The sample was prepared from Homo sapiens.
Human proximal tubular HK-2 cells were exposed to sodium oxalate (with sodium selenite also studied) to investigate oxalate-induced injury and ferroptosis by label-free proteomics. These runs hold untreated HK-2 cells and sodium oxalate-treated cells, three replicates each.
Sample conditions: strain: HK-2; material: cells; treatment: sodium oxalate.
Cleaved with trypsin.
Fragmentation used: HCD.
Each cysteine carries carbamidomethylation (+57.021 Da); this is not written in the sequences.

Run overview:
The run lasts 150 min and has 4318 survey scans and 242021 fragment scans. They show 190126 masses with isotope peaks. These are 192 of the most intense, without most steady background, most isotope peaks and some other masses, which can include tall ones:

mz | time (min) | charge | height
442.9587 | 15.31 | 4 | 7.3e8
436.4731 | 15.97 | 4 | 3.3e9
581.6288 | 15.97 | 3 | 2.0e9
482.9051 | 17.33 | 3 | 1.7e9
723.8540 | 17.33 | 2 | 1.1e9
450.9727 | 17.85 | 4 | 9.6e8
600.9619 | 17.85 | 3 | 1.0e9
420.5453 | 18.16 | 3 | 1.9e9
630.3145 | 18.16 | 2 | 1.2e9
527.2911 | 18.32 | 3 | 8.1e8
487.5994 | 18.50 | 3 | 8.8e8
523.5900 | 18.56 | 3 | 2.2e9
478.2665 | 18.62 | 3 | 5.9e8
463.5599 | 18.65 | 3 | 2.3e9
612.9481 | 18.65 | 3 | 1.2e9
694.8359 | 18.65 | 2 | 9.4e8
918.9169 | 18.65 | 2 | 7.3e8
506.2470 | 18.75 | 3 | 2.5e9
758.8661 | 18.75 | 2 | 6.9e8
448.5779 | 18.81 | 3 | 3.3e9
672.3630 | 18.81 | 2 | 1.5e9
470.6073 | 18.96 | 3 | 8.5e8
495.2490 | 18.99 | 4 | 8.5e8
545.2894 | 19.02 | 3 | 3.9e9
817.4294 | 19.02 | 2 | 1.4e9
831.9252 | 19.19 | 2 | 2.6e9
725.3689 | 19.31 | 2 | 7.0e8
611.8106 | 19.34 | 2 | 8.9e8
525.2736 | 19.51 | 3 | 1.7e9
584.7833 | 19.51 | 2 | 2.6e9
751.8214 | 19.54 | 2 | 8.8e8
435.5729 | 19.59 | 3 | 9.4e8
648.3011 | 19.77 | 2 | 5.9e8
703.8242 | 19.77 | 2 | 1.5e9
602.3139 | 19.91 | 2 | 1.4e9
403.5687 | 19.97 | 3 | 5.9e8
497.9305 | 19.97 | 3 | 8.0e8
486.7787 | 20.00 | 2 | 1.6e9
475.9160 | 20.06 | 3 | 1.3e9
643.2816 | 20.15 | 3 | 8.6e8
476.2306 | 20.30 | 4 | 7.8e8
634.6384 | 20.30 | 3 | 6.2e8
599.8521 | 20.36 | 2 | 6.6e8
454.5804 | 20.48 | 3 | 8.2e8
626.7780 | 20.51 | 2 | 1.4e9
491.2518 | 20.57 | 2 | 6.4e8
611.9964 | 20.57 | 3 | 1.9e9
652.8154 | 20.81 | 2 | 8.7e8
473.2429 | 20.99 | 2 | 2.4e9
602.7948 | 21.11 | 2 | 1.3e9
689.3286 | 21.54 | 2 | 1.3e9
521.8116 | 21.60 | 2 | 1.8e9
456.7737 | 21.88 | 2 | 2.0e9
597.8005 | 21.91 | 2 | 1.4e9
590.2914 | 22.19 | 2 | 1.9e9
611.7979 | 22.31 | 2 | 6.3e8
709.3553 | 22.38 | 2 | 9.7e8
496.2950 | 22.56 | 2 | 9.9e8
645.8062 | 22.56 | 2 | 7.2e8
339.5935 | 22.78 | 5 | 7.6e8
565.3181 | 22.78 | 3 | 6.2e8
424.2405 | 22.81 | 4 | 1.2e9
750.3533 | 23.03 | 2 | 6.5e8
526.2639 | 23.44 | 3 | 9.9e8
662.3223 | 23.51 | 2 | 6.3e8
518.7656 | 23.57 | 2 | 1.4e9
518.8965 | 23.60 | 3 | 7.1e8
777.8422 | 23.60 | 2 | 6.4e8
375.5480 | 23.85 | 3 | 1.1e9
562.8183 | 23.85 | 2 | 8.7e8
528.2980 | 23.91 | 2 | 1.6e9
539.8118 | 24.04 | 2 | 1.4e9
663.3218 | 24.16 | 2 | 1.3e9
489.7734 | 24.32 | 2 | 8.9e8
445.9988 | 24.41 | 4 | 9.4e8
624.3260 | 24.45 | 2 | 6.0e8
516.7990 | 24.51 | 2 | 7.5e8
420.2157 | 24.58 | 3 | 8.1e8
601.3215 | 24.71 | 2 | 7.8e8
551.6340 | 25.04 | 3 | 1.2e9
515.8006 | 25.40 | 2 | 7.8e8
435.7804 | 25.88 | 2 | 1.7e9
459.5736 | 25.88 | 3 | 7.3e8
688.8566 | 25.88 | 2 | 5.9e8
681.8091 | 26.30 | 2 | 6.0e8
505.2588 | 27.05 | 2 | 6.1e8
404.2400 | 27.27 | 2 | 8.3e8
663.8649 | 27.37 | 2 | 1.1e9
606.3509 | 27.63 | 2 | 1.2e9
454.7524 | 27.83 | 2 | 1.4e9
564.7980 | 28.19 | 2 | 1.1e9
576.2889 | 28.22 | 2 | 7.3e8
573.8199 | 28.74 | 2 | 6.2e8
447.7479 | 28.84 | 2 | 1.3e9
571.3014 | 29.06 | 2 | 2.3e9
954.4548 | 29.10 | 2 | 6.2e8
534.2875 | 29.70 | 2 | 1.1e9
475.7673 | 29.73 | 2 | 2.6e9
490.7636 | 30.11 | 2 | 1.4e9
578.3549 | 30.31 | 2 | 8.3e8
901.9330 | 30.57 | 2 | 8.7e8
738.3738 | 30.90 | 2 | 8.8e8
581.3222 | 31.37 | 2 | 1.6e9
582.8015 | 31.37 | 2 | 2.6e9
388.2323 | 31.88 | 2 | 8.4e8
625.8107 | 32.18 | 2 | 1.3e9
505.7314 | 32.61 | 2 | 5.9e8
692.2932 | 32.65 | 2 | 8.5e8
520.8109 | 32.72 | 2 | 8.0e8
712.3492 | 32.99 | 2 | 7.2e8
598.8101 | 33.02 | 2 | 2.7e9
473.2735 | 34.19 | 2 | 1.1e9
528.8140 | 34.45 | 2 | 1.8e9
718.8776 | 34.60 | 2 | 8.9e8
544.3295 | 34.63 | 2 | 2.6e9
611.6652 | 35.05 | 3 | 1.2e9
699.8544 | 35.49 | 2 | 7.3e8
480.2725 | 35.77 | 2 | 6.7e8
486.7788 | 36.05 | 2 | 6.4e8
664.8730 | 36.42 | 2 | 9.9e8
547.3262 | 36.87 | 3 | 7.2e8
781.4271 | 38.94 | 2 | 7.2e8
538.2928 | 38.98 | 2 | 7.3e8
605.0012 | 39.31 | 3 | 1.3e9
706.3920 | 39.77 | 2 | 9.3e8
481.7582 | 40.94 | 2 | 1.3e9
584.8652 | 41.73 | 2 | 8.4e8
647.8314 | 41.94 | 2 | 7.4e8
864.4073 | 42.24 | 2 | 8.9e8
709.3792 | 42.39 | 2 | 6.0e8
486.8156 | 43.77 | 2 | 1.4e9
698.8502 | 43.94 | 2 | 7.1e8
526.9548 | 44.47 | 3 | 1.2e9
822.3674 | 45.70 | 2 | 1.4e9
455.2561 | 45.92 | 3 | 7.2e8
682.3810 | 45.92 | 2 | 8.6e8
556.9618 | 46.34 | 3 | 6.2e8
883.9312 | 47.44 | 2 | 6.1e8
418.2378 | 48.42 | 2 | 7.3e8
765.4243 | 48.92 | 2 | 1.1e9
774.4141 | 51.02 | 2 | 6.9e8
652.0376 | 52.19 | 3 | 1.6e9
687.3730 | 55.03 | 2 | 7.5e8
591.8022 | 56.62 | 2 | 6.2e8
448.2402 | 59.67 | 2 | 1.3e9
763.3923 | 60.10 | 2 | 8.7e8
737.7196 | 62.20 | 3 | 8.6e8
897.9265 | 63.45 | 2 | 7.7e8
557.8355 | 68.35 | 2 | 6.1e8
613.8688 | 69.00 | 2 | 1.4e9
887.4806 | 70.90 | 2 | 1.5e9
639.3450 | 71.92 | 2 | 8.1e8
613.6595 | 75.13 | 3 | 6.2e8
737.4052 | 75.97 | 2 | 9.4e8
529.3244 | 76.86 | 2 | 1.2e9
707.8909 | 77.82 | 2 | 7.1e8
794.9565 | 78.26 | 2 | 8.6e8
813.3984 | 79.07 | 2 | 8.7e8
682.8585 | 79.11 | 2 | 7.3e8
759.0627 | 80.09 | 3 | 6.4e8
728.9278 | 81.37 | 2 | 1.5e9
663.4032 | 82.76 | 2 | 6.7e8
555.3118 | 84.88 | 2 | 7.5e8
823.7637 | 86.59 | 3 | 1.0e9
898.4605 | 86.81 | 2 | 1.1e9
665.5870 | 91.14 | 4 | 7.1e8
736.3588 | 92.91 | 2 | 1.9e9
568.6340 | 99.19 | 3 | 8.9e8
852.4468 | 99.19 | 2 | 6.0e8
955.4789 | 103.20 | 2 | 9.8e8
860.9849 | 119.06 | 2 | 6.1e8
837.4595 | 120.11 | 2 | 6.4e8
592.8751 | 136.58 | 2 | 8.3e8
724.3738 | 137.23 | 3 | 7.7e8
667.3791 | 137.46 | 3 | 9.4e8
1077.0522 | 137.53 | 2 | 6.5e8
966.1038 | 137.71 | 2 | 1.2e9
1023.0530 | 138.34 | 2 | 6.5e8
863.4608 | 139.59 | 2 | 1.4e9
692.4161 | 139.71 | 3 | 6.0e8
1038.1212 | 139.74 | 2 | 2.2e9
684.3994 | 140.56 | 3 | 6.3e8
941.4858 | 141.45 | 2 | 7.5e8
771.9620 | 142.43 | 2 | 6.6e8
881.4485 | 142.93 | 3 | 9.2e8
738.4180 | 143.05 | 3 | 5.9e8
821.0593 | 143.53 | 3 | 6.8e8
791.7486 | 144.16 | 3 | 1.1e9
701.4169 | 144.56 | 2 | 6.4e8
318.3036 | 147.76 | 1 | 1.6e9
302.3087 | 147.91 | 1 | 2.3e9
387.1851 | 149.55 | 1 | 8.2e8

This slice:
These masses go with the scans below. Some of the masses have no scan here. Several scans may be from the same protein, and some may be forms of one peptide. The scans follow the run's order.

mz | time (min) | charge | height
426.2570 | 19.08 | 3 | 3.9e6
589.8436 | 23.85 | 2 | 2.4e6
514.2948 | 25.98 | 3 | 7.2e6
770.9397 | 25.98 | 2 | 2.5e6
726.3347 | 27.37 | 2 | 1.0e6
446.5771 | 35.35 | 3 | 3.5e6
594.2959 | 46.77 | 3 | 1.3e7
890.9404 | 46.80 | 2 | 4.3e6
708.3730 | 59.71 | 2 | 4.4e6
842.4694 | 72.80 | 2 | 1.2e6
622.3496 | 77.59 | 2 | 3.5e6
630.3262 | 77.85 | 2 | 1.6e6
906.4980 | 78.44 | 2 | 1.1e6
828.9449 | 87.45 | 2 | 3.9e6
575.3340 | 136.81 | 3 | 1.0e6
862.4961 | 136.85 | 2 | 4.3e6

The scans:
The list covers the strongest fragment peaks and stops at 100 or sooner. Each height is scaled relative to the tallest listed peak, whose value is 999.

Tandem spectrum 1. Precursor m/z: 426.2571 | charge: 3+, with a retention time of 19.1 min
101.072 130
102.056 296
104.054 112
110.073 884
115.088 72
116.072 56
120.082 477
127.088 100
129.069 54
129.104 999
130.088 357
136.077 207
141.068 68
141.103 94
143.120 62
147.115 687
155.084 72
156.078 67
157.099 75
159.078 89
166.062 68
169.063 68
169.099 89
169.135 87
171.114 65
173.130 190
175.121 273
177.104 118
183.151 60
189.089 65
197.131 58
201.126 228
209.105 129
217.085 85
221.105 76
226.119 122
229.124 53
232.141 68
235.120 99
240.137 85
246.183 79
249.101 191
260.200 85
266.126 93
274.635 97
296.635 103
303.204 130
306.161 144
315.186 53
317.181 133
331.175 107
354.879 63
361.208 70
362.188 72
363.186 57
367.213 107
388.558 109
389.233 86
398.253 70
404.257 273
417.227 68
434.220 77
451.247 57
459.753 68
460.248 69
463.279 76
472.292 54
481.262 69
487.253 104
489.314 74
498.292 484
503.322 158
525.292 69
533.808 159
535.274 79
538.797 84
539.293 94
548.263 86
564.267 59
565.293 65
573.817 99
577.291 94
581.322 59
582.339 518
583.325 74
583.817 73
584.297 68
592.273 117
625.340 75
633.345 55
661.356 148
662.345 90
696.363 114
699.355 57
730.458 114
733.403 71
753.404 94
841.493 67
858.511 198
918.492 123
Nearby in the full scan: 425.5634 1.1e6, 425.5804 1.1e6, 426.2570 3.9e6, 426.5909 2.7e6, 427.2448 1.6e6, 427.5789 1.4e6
Identified fragments:
m/z 147.115: y(1) +K
m/z 246.183: y(2) +V
m/z 303.204: y(3) +G
m/z 404.257: y(4) +T
m/z 503.322: y(5) +V
m/z 730.458: y(7) +NL
m/z 858.511: y(8) +Q
m/z 498.292: y(9)++ +H
m/z 533.808: y(10)++ +A
m/z 582.339: y(11)++ +P
m/z 388.558: y(11)+++
m/z 661.356: b(6)
m/z 331.175: b(6)++
m/z 129.104: y(1)-H2O
m/z 130.088: y(1)-NH3
m/z 841.493: y(8)-NH3
m/z 525.292: y(10)-NH3++
m/z 573.817: y(11)-NH3++
m/z 183.151: a(2)
m/z 306.161: internal PAH
m/z 434.220: internal PAHQ
m/z 548.263: internal PAHQN
m/z 101.072: immonium Q
m/z 110.073: immonium H
Best candidate: IPAHQNLVTGVK
Reliability: near certain, 99%
Alternative assignments: -
Protein: U4/U6 small nuclear ribonucleoprotein Prp4 (PRPF4, O43172)

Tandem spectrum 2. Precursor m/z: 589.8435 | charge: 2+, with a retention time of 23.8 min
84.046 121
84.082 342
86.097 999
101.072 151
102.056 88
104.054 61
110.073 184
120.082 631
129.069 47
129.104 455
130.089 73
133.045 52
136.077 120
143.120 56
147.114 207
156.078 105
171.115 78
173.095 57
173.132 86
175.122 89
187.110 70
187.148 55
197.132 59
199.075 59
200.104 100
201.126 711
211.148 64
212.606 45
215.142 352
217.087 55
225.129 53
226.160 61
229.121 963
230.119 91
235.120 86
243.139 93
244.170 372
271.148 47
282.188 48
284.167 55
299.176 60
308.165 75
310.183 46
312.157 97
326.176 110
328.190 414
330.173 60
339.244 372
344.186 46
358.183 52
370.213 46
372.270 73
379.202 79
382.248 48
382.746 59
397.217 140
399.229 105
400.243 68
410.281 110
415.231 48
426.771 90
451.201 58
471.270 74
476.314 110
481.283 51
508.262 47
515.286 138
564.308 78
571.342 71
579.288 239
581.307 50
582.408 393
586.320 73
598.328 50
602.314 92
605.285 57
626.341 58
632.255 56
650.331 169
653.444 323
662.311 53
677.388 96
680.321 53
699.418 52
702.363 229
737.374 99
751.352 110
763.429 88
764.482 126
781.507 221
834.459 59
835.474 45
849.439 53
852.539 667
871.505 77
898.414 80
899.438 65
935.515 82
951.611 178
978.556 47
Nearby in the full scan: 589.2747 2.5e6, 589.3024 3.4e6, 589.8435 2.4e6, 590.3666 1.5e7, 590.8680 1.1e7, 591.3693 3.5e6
Identified fragments:
m/z 147.114: y(1) +K
m/z 564.308: y(5)
m/z 677.388: y(6) +I
m/z 978.556: y(9) +TSI
m/z 201.126: b(2) +IS
m/z 129.104: y(1)-H2O
m/z 130.089: y(1)-NH3
m/z 284.167: b(3)-H2O
m/z 173.132: a(2)
m/z 84.046: immonium Q-NH3
m/z 84.082: immonium K-NH3
m/z 86.097: immonium L/I
m/z 101.072: immonium Q
Best candidate: ISTSIITSTQK
Reliability: toss-up, 40%
Alternative assignments: none of these, toss-up, 60%
Protein: NADH-ubiquinone oxidoreductase chain 5 (MT-ND5, P03915), if the peptide is right

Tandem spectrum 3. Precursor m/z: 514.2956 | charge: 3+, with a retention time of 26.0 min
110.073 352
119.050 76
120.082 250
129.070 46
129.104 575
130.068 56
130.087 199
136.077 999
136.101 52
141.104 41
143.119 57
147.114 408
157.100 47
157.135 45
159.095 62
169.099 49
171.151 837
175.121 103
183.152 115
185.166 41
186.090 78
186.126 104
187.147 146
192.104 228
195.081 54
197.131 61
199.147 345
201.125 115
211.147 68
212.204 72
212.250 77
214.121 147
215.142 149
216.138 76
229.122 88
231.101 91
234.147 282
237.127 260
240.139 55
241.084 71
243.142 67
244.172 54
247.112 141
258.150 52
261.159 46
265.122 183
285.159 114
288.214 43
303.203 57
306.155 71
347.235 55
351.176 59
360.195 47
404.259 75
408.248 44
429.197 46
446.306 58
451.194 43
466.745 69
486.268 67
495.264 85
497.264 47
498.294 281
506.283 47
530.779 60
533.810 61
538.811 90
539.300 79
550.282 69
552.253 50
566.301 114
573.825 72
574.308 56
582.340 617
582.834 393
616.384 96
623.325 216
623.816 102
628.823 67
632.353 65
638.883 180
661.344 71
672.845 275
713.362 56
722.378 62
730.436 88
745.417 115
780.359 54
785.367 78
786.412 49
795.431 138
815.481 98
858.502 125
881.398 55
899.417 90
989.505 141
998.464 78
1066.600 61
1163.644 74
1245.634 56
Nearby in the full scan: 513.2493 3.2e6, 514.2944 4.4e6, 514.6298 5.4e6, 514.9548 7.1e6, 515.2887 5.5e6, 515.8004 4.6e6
Relative to scan 1, this peptide measures about 264.12 Da heavier. The peaks in common include that scan's y(1), y(3), y(4), y(8), y(9)++, y(10)++ and y(11)++.
Identified fragments:
m/z 147.114: y(1) +K
m/z 303.203: y(3) +GV
m/z 404.259: y(4) +T
m/z 730.436: y(7) +NLV
m/z 858.502: y(8) +Q
m/z 498.294: y(9)++ +H
m/z 1066.600: y(10) +A
m/z 533.810: y(10)++
m/z 1163.644: y(11) +P
m/z 582.340: y(11)++
m/z 638.883: y(12)++ +I
m/z 265.122: b(2) +YT
m/z 129.104: y(1)-H2O
m/z 130.087: y(1)-NH3
m/z 573.825: y(11)-NH3++
m/z 247.112: b(2)-H2O
m/z 360.195: b(3)-H2O
m/z 237.127: a(2)
m/z 661.344: internal PAHQNL
m/z 110.073: immonium H
m/z 136.077: immonium Y
Best candidate: YTIPAHQNLVTGVK
Reliability: near certain, 99%
Alternative assignments: -
Protein: U4/U6 small nuclear ribonucleoprotein Prp4 (PRPF4, O43172)

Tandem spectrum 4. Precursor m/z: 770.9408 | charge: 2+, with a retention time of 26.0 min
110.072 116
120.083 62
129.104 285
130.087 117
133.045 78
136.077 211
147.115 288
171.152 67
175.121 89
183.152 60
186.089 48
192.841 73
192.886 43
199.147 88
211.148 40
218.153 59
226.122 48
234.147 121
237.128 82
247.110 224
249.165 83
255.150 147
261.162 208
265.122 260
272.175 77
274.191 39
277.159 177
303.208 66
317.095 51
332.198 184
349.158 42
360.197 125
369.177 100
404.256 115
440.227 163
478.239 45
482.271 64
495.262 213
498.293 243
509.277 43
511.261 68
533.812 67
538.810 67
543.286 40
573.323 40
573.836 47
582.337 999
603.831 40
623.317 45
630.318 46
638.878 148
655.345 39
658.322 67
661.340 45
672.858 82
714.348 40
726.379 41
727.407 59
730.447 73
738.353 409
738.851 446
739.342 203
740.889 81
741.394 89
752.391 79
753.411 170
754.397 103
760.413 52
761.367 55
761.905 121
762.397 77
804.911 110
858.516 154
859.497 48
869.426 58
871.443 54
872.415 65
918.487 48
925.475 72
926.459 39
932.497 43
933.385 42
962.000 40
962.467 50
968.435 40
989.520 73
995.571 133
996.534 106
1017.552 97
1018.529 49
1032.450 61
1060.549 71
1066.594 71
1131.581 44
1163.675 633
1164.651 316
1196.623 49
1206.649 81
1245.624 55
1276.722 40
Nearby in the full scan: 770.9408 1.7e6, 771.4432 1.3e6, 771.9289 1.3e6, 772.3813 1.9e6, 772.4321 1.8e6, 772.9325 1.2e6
Same neutral mass as scan 3, at another charge and at about the same time. Recurring here: scan 3's y(4), y(7), y(8), y(9)++, y(10), y(10)++, y(11)++ and y(12)++.
Identified fragments:
m/z 147.115: y(1) +K
m/z 303.208: y(3) +GV
m/z 404.256: y(4) +T
m/z 730.447: y(7) +NLV
m/z 858.516: y(8) +Q
m/z 995.571: y(9) +H
m/z 498.293: y(9)++
m/z 1066.594: y(10) +A
m/z 533.812: y(10)++
m/z 1163.675: y(11) +P
m/z 582.337: y(11)++
m/z 638.878: y(12)++ +I
m/z 265.122: b(2) +YT
m/z 925.475: b(8)
m/z 129.104: y(1)-H2O
m/z 130.087: y(1)-NH3
m/z 573.323: y(11)-H2O++
m/z 247.110: b(2)-H2O
m/z 360.197: b(3)-H2O
m/z 511.261: b(9)-NH3++
m/z 237.128: a(2)
m/z 110.072: immonium H
m/z 136.077: immonium Y
Best candidate: YTIPAHQNLVTGVK
Reliability: near certain, 99%
Alternative assignments: -
Protein: U4/U6 small nuclear ribonucleoprotein Prp4 (PRPF4, O43172)

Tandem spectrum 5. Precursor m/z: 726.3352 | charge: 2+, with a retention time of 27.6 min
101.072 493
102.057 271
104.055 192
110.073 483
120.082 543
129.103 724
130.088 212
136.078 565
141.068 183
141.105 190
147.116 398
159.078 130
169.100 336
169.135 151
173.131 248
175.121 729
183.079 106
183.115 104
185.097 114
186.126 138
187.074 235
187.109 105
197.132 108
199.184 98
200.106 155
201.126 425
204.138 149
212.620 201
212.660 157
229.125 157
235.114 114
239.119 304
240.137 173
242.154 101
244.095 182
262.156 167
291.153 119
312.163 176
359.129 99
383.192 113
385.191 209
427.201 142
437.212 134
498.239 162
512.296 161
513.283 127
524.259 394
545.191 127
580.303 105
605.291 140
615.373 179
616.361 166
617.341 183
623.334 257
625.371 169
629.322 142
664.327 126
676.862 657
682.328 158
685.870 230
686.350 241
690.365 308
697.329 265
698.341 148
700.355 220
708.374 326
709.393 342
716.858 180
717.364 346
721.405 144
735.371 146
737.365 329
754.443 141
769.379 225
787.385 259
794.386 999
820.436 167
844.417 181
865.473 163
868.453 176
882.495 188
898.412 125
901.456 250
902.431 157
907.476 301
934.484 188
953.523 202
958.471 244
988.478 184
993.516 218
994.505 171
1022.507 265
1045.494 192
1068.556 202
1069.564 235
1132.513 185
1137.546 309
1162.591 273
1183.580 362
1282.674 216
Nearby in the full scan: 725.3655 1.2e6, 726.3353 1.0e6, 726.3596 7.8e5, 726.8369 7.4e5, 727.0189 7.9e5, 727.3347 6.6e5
Identified fragments:
m/z 175.121: y(1) +R
m/z 437.212: y(3) +FD
m/z 524.259: y(4) +S
m/z 623.334: y(5) +V
m/z 737.365: y(6) +N
m/z 794.386: y(7) +G
m/z 907.476: y(8) +I
m/z 1022.507: y(9) +D
m/z 1137.546: y(10) +D
m/z 187.074: b(2) +AD
m/z 545.191: b(5) +QDD
m/z 159.078: a(2)
m/z 101.072: immonium Q
m/z 120.082: immonium F
Best candidate: ADQDDIGNVSFDR
Reliability: near certain, 99%
Alternative assignments: -
Protein: Serine/threonine-protein phosphatase 6 regulatory subunit 3 (PPP6R3, Q5H9R7)

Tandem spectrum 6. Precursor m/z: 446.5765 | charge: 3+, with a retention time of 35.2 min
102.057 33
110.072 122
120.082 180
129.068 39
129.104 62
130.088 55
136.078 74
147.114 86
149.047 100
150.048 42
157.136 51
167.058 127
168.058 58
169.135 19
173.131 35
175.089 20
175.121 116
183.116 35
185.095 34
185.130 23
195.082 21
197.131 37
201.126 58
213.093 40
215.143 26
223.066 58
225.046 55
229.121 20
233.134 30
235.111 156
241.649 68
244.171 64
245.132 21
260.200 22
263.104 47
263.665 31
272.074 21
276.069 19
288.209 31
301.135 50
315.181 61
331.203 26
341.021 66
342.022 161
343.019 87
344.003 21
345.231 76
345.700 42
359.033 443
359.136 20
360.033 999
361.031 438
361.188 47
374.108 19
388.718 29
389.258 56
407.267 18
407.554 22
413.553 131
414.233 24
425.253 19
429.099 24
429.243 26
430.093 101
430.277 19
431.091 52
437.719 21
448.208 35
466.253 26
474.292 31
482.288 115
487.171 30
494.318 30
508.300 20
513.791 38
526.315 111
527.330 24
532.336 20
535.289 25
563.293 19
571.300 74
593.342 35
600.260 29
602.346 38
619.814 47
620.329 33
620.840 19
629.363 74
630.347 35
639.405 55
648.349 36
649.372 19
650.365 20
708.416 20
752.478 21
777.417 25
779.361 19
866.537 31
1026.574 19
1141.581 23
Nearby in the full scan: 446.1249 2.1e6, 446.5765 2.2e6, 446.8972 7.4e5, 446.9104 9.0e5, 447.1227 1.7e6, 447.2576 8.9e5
Identified fragments:
m/z 175.121: y(1) +R
m/z 288.209: y(2) +L
m/z 389.258: y(3) +T
m/z 526.315: y(4) +H
m/z 263.665: y(4)++
m/z 639.405: y(5) +L
m/z 752.478: y(6) +L
m/z 866.537: y(7) +N
m/z 1026.574: y(8) +C
m/z 513.791: y(8)++
m/z 1141.581: y(9) +D
m/z 571.300: y(9)++
m/z 619.814: y(10)++ +P
m/z 413.553: y(10)+++
m/z 197.131: b(2) +VP
m/z 508.300: y(4)-H2O
m/z 425.253: y(7)-NH3++
m/z 169.135: a(2)
m/z 110.072: immonium H
Best candidate: VPDCNLLHTLR
Reliability: very likely, 90%
Alternative assignments: -
Protein: U4/U6 small nuclear ribonucleoprotein Prp4 (PRPF4, O43172)

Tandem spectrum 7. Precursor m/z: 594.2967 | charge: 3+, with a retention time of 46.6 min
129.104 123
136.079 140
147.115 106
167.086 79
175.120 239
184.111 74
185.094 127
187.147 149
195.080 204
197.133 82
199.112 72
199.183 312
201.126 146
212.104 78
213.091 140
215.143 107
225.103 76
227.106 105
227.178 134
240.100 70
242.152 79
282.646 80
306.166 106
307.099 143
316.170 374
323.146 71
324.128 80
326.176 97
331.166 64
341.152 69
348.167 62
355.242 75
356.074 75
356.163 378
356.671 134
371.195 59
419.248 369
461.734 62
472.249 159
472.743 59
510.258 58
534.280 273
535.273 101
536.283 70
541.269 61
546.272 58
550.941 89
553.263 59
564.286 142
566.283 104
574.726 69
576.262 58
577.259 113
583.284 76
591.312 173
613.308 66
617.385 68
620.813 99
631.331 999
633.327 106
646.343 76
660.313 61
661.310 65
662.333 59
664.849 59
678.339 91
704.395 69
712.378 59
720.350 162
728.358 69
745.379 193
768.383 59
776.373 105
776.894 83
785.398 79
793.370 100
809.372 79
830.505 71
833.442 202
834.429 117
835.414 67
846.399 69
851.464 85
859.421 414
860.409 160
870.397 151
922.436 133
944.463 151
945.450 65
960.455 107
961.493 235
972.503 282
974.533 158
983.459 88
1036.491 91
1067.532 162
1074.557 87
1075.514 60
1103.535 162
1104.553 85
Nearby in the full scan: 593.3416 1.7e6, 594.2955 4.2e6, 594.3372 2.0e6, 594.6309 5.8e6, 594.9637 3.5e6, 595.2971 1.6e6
Identified fragments:
m/z 175.120: y(1) +R
m/z 306.166: y(2) +M
m/z 419.248: y(3) +I
m/z 534.280: y(4) +D
m/z 631.331: y(5) +P
m/z 316.170: y(5)++
m/z 745.379: y(6) +N
m/z 859.421: y(7) +N
m/z 972.503: y(8) +L
m/z 1103.535: y(9) +M
m/z 620.813: y(10)++ +H
m/z 785.398: y(13)++ +EIS
m/z 212.104: b(2) +NP
m/z 341.152: b(3) +E
m/z 541.269: b(5) +IS
m/z 678.339: b(6) +H
m/z 809.372: b(7) +M
m/z 922.436: b(8) +L
m/z 461.734: b(8)++
m/z 1036.491: b(9) +N
m/z 613.308: y(5)-H2O
m/z 728.358: y(6)-NH3
m/z 776.373: y(13)-H2O++
m/z 195.080: b(2)-NH3
m/z 324.128: b(3)-NH3
m/z 660.313: b(6)-H2O
m/z 661.310: b(6)-NH3
m/z 184.111: a(2)
m/z 326.176: internal PDI
m/z 564.286: internal PEISH
Best candidate: NPEISHMLNNPDIMR
Reliability: near certain, 99%
Alternative assignments: -
Protein: Ubiquilin-1 (UBQLN1, Q9UMX0)

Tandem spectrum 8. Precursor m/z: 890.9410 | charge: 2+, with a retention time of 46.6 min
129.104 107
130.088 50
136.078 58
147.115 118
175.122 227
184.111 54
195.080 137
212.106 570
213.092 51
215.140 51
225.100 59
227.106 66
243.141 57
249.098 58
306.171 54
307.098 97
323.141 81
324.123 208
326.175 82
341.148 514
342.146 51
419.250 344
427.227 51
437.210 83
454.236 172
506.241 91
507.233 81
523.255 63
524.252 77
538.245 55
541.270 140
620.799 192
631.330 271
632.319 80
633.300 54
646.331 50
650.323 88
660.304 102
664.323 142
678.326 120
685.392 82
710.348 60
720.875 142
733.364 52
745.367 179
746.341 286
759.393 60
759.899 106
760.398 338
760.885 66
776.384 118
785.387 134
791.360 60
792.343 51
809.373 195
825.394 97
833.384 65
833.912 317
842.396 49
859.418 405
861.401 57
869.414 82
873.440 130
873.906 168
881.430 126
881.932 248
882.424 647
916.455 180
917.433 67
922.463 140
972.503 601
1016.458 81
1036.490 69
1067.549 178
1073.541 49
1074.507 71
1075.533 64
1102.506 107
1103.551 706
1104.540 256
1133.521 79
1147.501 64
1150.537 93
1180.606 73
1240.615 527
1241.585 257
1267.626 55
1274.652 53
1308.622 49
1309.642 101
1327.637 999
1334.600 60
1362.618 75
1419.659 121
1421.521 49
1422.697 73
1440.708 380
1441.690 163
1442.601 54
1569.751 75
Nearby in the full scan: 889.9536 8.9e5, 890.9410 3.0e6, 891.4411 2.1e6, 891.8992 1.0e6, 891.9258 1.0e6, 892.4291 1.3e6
Same neutral mass as scan 7, in a different charge state and at about the same time. The peaks in common include scan 7's y(3), y(5), y(6), y(7), y(8), y(9), y(10)++ and y(13)++.
Identified fragments:
m/z 175.122: y(1) +R
m/z 419.250: y(3) +IM
m/z 631.330: y(5) +PD
m/z 745.367: y(6) +N
m/z 859.418: y(7) +N
m/z 972.503: y(8) +L
m/z 1103.551: y(9) +M
m/z 1240.615: y(10) +H
m/z 620.799: y(10)++
m/z 1327.637: y(11) +S
m/z 664.323: y(11)++
m/z 1440.708: y(12) +I
m/z 720.875: y(12)++
m/z 1569.751: y(13) +E
m/z 785.387: y(13)++
m/z 833.912: y(14)++ +P
m/z 212.106: b(2) +NP
m/z 341.148: b(3) +E
m/z 454.236: b(4) +I
m/z 541.270: b(5) +S
m/z 678.326: b(6) +H
m/z 809.373: b(7) +M
m/z 922.463: b(8) +L
m/z 1036.490: b(9) +N
m/z 1150.537: b(10) +N
m/z 1362.618: b(12) +PD
m/z 842.396: y(7)-NH3
m/z 1309.642: y(11)-H2O
m/z 1422.697: y(12)-H2O
m/z 776.384: y(13)-H2O++
m/z 825.394: y(14)-NH3++
m/z 195.080: b(2)-NH3
m/z 323.141: b(3)-H2O
m/z 324.123: b(3)-NH3
m/z 437.210: b(4)-NH3
m/z 523.255: b(5)-H2O
m/z 660.304: b(6)-H2O
m/z 791.360: b(7)-H2O
m/z 792.343: b(7)-NH3
m/z 1133.521: b(10)-NH3
m/z 184.111: a(2)
m/z 881.932: precursor-H2O++
m/z 882.424: precursor-NH3++
m/z 225.100: internal SH
m/z 227.106: internal PE
m/z 326.175: internal PDI
Best candidate: NPEISHMLNNPDIMR
Reliability: near certain, 99%
Alternative assignments: -
Protein: Ubiquilin-1 (UBQLN1, Q9UMX0)

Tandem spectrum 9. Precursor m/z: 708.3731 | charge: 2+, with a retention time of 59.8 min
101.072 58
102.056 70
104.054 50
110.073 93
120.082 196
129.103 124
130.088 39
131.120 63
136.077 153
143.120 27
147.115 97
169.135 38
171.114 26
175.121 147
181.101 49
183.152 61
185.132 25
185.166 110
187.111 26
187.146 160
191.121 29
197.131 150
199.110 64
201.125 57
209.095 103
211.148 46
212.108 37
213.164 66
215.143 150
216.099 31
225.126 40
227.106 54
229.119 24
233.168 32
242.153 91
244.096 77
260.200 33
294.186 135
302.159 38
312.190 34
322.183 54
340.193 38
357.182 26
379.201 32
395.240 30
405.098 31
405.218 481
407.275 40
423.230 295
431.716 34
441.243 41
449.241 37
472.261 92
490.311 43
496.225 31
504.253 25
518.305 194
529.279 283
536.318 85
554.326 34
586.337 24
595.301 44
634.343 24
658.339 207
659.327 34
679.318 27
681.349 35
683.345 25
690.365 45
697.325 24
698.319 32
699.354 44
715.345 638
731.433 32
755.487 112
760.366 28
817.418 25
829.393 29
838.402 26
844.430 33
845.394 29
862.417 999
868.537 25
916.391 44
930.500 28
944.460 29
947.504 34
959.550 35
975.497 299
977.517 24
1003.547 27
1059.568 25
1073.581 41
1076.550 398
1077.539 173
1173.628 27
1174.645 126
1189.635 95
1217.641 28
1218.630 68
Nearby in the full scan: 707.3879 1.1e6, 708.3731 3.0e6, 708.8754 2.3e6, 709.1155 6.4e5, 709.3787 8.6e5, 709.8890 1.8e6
Identified fragments:
m/z 175.121: y(1) +R
m/z 472.261: y(4) +PAE
m/z 529.279: y(5) +G
m/z 715.345: y(7) +GE
m/z 862.417: y(8) +F
m/z 431.716: y(8)++
m/z 975.497: y(9) +L
m/z 1076.550: y(10) +T
m/z 1189.635: y(11) +I
m/z 227.106: b(2) +EP
m/z 340.193: b(3) +I
m/z 441.243: b(4) +T
m/z 554.326: b(5) +L
m/z 698.319: y(7)-NH3
m/z 845.394: y(8)-NH3
m/z 209.095: b(2)-H2O
m/z 322.183: b(3)-H2O
m/z 423.230: b(4)-H2O
m/z 536.318: b(5)-H2O
m/z 102.056: a(1)
m/z 199.110: a(2)
m/z 183.152: internal PI-CO
m/z 187.146: internal IT-CO
m/z 197.131: internal IT-H2O
m/z 211.148: internal PI
m/z 215.143: internal IT
m/z 244.096: internal GEG
m/z 120.082: immonium F
Best candidate: EPITLFGEGPAER
Reliability: near certain, 99%
Alternative assignments: -
Protein: U4/U6 small nuclear ribonucleoprotein Prp4 (PRPF4, O43172)

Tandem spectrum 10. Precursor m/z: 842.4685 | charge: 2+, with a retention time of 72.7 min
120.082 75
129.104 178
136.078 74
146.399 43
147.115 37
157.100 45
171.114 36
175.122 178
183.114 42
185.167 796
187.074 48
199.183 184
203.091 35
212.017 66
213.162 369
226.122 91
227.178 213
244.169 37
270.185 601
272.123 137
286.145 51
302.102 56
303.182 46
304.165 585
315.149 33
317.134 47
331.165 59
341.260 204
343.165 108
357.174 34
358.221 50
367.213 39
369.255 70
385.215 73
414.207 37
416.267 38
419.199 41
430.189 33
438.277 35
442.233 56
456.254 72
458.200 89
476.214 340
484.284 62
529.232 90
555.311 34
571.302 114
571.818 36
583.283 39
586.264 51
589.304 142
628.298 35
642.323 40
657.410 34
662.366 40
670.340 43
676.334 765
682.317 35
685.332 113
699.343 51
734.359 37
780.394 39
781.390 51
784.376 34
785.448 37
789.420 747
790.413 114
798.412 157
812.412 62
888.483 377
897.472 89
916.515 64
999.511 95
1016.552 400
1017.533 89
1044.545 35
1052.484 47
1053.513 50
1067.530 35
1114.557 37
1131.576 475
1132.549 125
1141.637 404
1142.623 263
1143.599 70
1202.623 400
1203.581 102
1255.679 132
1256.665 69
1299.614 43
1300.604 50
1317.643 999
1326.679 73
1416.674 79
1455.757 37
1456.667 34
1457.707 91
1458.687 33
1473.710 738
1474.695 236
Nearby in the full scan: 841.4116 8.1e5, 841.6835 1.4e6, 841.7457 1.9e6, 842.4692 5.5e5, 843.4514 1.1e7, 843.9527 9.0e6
Identified fragments:
m/z 175.122: y(1) +R
m/z 303.182: y(2) +Q
m/z 416.267: y(3) +I
m/z 657.410: y(5) +QL
m/z 916.515: y(7) +MQ
m/z 1141.637: y(9) +PQ
m/z 1255.679: y(10) +N
m/z 1326.679: y(11) +A
m/z 227.178: b(2) +LI
m/z 358.221: b(3) +M
m/z 199.183: a(2)
Best candidate: LIMANPQMQQLIQR
Reliability: very likely, 90%
Alternative assignments: -
Protein: Ubiquilin-1 (UBQLN1, Q9UMX0) (or a close relative)

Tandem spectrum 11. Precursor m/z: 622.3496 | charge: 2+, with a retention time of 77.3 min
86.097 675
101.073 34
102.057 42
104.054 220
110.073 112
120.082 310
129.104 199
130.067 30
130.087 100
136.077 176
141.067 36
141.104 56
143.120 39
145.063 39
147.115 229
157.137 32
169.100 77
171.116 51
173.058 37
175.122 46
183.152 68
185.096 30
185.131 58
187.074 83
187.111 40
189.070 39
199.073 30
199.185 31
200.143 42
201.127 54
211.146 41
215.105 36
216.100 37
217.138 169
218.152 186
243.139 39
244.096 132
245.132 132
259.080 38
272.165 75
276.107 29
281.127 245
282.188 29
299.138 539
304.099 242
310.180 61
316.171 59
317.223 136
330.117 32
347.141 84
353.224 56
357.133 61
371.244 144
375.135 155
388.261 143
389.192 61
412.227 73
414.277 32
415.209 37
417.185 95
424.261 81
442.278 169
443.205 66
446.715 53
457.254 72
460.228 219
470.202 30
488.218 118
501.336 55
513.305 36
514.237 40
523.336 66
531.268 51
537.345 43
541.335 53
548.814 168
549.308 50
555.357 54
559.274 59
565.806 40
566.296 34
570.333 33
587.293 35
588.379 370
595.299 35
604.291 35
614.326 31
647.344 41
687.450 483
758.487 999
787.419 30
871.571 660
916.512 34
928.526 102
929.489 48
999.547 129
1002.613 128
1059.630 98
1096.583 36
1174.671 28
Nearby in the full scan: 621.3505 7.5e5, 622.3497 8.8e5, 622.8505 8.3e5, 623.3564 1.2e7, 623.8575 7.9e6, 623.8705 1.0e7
Identified fragments:
m/z 147.115: y(1) +K
m/z 310.180: y(2) +Y
m/z 457.254: y(3) +F
m/z 570.333: y(4) +I
m/z 928.526: y(8)
m/z 999.547: y(9) +A
m/z 548.814: y(10)++ +P
m/z 245.132: b(2) +FP
m/z 316.171: b(3) +A
m/z 460.228: b(5) +GS
m/z 129.104: y(1)-H2O
m/z 130.087: y(1)-NH3
m/z 916.512: b(9)-H2O
m/z 217.138: a(2)
m/z 216.100: internal AGS
m/z 86.097: immonium L/I
m/z 120.082: immonium F
m/z 136.077: immonium Y
Best candidate: FPAGSTLIFYK
Reliability: very likely, 90%
Alternative assignments: -
Protein: Torsin-1A-interacting protein 2 (TOR1AIP2, Q8NFQ8) (or a close relative)

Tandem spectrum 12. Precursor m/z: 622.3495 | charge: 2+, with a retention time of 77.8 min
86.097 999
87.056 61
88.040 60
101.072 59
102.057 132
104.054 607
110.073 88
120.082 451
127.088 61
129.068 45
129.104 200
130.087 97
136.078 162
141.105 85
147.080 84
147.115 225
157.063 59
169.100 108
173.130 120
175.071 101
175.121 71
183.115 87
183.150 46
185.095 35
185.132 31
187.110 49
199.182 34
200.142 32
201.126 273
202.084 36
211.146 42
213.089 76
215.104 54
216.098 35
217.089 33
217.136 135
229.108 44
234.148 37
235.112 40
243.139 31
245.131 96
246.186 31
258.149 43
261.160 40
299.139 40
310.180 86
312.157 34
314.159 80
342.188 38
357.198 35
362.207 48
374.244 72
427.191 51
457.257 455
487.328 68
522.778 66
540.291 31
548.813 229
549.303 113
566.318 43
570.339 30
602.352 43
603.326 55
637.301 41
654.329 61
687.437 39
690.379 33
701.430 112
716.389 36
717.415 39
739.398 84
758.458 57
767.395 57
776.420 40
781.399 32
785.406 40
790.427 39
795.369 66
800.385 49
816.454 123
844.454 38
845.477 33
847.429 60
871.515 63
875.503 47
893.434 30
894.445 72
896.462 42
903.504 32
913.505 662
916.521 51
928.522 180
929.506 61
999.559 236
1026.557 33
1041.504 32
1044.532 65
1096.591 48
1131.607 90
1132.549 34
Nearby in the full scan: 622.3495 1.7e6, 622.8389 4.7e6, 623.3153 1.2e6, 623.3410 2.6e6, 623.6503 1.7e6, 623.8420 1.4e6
The same precursor as scan 11. The peaks in common include that scan's b(2), y(1), y(2), y(3), y(4), y(8), y(9) and y(10)++.
Identified fragments:
m/z 147.115: y(1) +K
m/z 310.180: y(2) +Y
m/z 457.257: y(3) +F
m/z 570.339: y(4) +I
m/z 871.515: y(7) +STL
m/z 928.522: y(8) +G
m/z 999.559: y(9) +A
m/z 548.813: y(10)++ +P
m/z 245.131: b(2) +FP
m/z 129.104: y(1)-H2O
m/z 130.087: y(1)-NH3
m/z 540.291: y(10)-NH3++
m/z 217.136: a(2)
m/z 216.098: internal AGS
m/z 86.097: immonium L/I
m/z 120.082: immonium F
m/z 136.078: immonium Y
Best candidate: FPAGSTLIFYK
Reliability: near certain, 99%
Alternative assignments: -
Protein: Torsin-1A-interacting protein 2 (TOR1AIP2, Q8NFQ8) (or a close relative)

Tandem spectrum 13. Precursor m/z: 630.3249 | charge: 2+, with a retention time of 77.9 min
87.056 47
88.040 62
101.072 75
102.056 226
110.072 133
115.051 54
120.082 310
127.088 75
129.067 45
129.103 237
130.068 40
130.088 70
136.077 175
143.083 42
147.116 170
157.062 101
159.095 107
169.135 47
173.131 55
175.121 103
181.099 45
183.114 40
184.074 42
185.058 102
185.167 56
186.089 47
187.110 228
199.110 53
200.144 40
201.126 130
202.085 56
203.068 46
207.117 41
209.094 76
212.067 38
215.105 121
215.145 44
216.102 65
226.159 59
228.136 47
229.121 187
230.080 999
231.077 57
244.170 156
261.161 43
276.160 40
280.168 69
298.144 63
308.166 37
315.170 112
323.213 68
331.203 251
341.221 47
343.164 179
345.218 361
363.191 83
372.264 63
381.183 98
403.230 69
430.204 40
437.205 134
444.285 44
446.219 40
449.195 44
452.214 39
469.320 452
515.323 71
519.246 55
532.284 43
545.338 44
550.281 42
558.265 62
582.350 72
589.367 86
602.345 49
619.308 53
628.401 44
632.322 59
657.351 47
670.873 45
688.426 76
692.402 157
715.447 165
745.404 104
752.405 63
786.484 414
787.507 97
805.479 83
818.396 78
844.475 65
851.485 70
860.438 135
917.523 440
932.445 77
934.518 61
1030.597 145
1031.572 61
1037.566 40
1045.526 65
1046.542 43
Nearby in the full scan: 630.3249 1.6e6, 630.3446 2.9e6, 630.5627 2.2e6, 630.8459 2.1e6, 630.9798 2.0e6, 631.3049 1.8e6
Identified fragments:
m/z 147.116: y(1) +K
m/z 276.160: y(2) +E
m/z 519.246: y(4) +NE
m/z 632.322: y(5) +L
m/z 818.396: y(6) +W
m/z 932.445: y(7) +N
m/z 1045.526: y(8) +L
m/z 215.105: b(2) +DV
m/z 129.103: y(1)-H2O
m/z 130.088: y(1)-NH3
m/z 88.040: a(1)
m/z 187.110: a(2)
m/z 87.056: immonium N
m/z 102.056: immonium E
m/z 159.095: immonium W
Best candidate: DVLNWLNEEK
Reliability: very likely, 85%
Alternative assignments: none of these, long shot, 15%
Protein: Serine/threonine-protein phosphatase 6 regulatory subunit 3 (PPP6R3, Q5H9R7)

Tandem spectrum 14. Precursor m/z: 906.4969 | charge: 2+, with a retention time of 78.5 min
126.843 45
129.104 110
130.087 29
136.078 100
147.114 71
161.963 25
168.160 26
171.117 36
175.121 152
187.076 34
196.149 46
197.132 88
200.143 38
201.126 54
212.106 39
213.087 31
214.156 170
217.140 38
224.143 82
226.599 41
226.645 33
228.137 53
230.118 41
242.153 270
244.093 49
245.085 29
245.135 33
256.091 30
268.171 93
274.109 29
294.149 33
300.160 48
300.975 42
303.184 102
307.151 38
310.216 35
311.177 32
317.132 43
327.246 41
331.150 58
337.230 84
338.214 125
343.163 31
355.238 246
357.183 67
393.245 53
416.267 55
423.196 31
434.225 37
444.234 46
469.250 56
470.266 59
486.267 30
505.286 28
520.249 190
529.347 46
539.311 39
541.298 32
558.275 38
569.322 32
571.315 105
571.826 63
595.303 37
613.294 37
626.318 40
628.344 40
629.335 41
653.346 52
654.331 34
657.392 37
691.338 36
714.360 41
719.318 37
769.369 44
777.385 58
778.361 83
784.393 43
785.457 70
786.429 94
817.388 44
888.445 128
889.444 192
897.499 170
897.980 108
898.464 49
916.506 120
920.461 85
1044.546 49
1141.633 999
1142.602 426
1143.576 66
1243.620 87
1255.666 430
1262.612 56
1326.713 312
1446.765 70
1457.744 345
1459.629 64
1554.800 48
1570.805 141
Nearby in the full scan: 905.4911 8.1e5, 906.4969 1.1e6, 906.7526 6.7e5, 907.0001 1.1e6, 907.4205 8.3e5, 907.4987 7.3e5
Relative to scan 10, this peptide measures about 128.06 Da heavier. Recurring here: that scan's y(1), y(2), y(3), y(7), y(9) and y(10). Moved by the same mass: scan 10's b(2) to 355.238 (b(3) here), b(3) to 486.267 (b(4) here), y(5) to 785.457 (y(6) here).
Identified fragments:
m/z 175.121: y(1) +R
m/z 303.184: y(2) +Q
m/z 416.267: y(3) +I
m/z 529.347: y(4) +L
m/z 657.392: y(5) +Q
m/z 785.457: y(6) +Q
m/z 916.506: y(7) +M
m/z 1044.546: y(8) +Q
m/z 1141.633: y(9) +P
m/z 571.315: y(9)++
m/z 1255.666: y(10) +N
m/z 628.344: y(10)++
m/z 1326.713: y(11) +A
m/z 1457.744: y(12) +M
m/z 1570.805: y(13) +I
m/z 242.153: b(2) +QL
m/z 355.238: b(3) +I
m/z 486.267: b(4) +M
m/z 777.385: y(13)-NH3++
m/z 224.143: b(2)-H2O
m/z 337.230: b(3)-H2O
m/z 338.214: b(3)-NH3
m/z 469.250: b(4)-NH3
m/z 539.311: b(5)-H2O
m/z 653.346: b(6)-H2O
m/z 654.331: b(6)-NH3
m/z 214.156: a(2)
m/z 327.246: a(3)
m/z 897.499: precursor-H2O++
m/z 897.980: precursor-NH3++
m/z 212.106: internal NP
m/z 217.140: internal IM-CO
m/z 245.135: internal IM
m/z 317.132: internal MAN
Best candidate: QLIMANPQMQQLIQR
Reliability: near certain, 99%
Alternative assignments: -
Protein: Ubiquilin-1 (UBQLN1, Q9UMX0) (or a close relative)

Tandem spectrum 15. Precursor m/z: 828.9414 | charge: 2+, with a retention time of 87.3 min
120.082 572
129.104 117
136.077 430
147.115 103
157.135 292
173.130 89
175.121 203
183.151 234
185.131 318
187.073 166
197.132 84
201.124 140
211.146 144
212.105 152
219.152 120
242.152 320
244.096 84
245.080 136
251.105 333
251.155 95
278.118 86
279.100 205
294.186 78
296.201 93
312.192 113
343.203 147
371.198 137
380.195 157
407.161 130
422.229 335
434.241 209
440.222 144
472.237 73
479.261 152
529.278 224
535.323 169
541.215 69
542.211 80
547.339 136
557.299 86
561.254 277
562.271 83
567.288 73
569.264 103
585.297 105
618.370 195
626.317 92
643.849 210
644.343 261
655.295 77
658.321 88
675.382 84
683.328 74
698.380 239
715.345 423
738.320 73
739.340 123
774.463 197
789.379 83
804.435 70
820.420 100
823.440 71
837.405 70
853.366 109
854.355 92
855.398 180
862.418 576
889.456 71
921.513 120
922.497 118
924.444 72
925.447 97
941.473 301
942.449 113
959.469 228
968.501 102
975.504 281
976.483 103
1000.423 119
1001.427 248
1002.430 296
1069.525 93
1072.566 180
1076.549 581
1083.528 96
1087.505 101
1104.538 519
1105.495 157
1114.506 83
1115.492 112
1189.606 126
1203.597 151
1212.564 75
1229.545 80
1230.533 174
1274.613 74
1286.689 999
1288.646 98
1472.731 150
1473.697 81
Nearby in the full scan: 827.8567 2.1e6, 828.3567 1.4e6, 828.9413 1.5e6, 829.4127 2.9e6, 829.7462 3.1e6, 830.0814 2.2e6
Compared with scan 9, the neutral mass is about 241.14 Da heavier. Shared peaks include scan 9's y(1), y(5), y(7), y(8), y(9) and y(10).
Identified fragments:
m/z 175.121: y(1) +R
m/z 529.278: y(5)
m/z 658.321: y(6) +E
m/z 715.345: y(7) +G
m/z 862.418: y(8) +F
m/z 975.504: y(9) +L
m/z 1076.549: y(10) +T
m/z 1286.689: y(12) +PI
m/z 643.849: y(12)++
m/z 185.131: b(2) +AL
m/z 242.152: b(3) +G
m/z 371.198: b(4) +E
m/z 157.135: a(2)
m/z 343.203: a(4)
m/z 820.420: precursor-NH3++
m/z 244.096: internal GEG
m/z 120.082: immonium F
Best candidate: ALGEPITLFGEGPAER
Reliability: very likely, 90%
Alternative assignments: -
Protein: U4/U6 small nuclear ribonucleoprotein Prp4 (PRPF4, O43172)

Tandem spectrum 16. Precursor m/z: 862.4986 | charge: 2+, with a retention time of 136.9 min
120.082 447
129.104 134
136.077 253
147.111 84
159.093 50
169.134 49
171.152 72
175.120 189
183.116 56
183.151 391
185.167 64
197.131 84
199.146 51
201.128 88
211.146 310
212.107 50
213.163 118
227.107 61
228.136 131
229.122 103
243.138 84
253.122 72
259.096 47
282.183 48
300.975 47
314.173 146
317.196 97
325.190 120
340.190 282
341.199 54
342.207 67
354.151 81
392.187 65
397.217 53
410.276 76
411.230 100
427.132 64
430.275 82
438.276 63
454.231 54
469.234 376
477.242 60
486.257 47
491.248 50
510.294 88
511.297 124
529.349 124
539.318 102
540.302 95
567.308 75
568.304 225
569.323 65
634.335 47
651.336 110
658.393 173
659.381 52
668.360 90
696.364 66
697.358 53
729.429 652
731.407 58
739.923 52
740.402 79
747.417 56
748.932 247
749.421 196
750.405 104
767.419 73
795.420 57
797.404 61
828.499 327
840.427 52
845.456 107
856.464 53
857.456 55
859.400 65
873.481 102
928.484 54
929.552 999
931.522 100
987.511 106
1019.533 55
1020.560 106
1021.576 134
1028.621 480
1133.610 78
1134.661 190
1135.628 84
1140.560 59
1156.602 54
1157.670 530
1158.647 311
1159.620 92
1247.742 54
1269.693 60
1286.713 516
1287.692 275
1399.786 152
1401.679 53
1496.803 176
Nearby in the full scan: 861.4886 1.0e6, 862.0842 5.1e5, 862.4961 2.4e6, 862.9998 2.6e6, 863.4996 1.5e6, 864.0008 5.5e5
Identified fragments:
m/z 175.120: y(1) +R
m/z 317.196: y(3) +AA
m/z 430.275: y(4) +L
m/z 529.349: y(5) +V
m/z 658.393: y(6) +E
m/z 729.429: y(7) +A
m/z 828.499: y(8) +V
m/z 929.552: y(9) +T
m/z 1028.621: y(10) +V
m/z 1157.670: y(11) +E
m/z 1286.713: y(12) +E
m/z 1399.786: y(13) +L
m/z 748.932: y(14)++ +P
m/z 228.136: b(3) +GGL
m/z 325.190: b(4) +P
m/z 438.276: b(5) +L
m/z 567.308: b(6) +E
m/z 696.364: b(7) +E
m/z 795.420: b(8) +V
m/z 1269.693: y(12)-NH3
m/z 739.923: y(14)-H2O++
m/z 740.402: y(14)-NH3++
m/z 410.276: a(5)
m/z 340.190: internal PLE
m/z 342.207: internal EVL
m/z 469.234: internal PLEE
m/z 568.304: internal PLEEV
Best candidate: GGLPLEEVTVAEVLAAR
Reliability: near certain, 99%
Alternative assignments: -
Protein: Arylsulfatase A (ARSA, P15289)

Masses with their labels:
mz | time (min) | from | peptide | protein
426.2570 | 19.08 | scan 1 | IPAHQNLVTGVK | PRPF4
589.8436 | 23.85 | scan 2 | ISTSIITSTQK (only a guess) | MT-ND5, if the peptide is right
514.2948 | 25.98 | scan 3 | YTIPAHQNLVTGVK | PRPF4
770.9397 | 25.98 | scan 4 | YTIPAHQNLVTGVK | PRPF4
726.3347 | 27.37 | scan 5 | ADQDDIGNVSFDR | PPP6R3
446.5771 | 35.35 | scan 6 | VPDCNLLHTLR | PRPF4
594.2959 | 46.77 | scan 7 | NPEISHMLNNPDIMR | UBQLN1
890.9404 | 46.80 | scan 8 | NPEISHMLNNPDIMR | UBQLN1
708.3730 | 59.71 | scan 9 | EPITLFGEGPAER | PRPF4
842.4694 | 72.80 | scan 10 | LIMANPQMQQLIQR | UBQLN1 (or a close relative)
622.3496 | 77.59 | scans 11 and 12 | FPAGSTLIFYK | TOR1AIP2 (or a close relative)
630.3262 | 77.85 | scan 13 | DVLNWLNEEK | PPP6R3
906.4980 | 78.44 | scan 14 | QLIMANPQMQQLIQR | UBQLN1 (or a close relative)
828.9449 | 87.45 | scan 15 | ALGEPITLFGEGPAER | PRPF4
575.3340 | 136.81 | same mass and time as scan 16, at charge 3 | GGLPLEEVTVAEVLAAR | ARSA
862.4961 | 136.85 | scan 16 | GGLPLEEVTVAEVLAAR | ARSA

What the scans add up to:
- Scans 1, 3, 4, 6, 9 and 15: 5 peptides of U4/U6 small nuclear ribonucleoprotein Prp4 (PRPF4, O43172). These scans cover residues 114-129, 260-270 and 443-456 of its 522 residues.
- Scans 5 and 13: 2 peptides of Serine/threonine-protein phosphatase 6 regulatory subunit 3 (PPP6R3, Q5H9R7). These scans cover residues 181-190 and 570-582 of its 873 residues.
- Scans 7, 8, 10 and 14: 3 peptides of Ubiquilin-1 (UBQLN1, Q9UMX0). These scans cover residues 207-236 of its 589 residues. 2 of the peptides could also come from a close relative.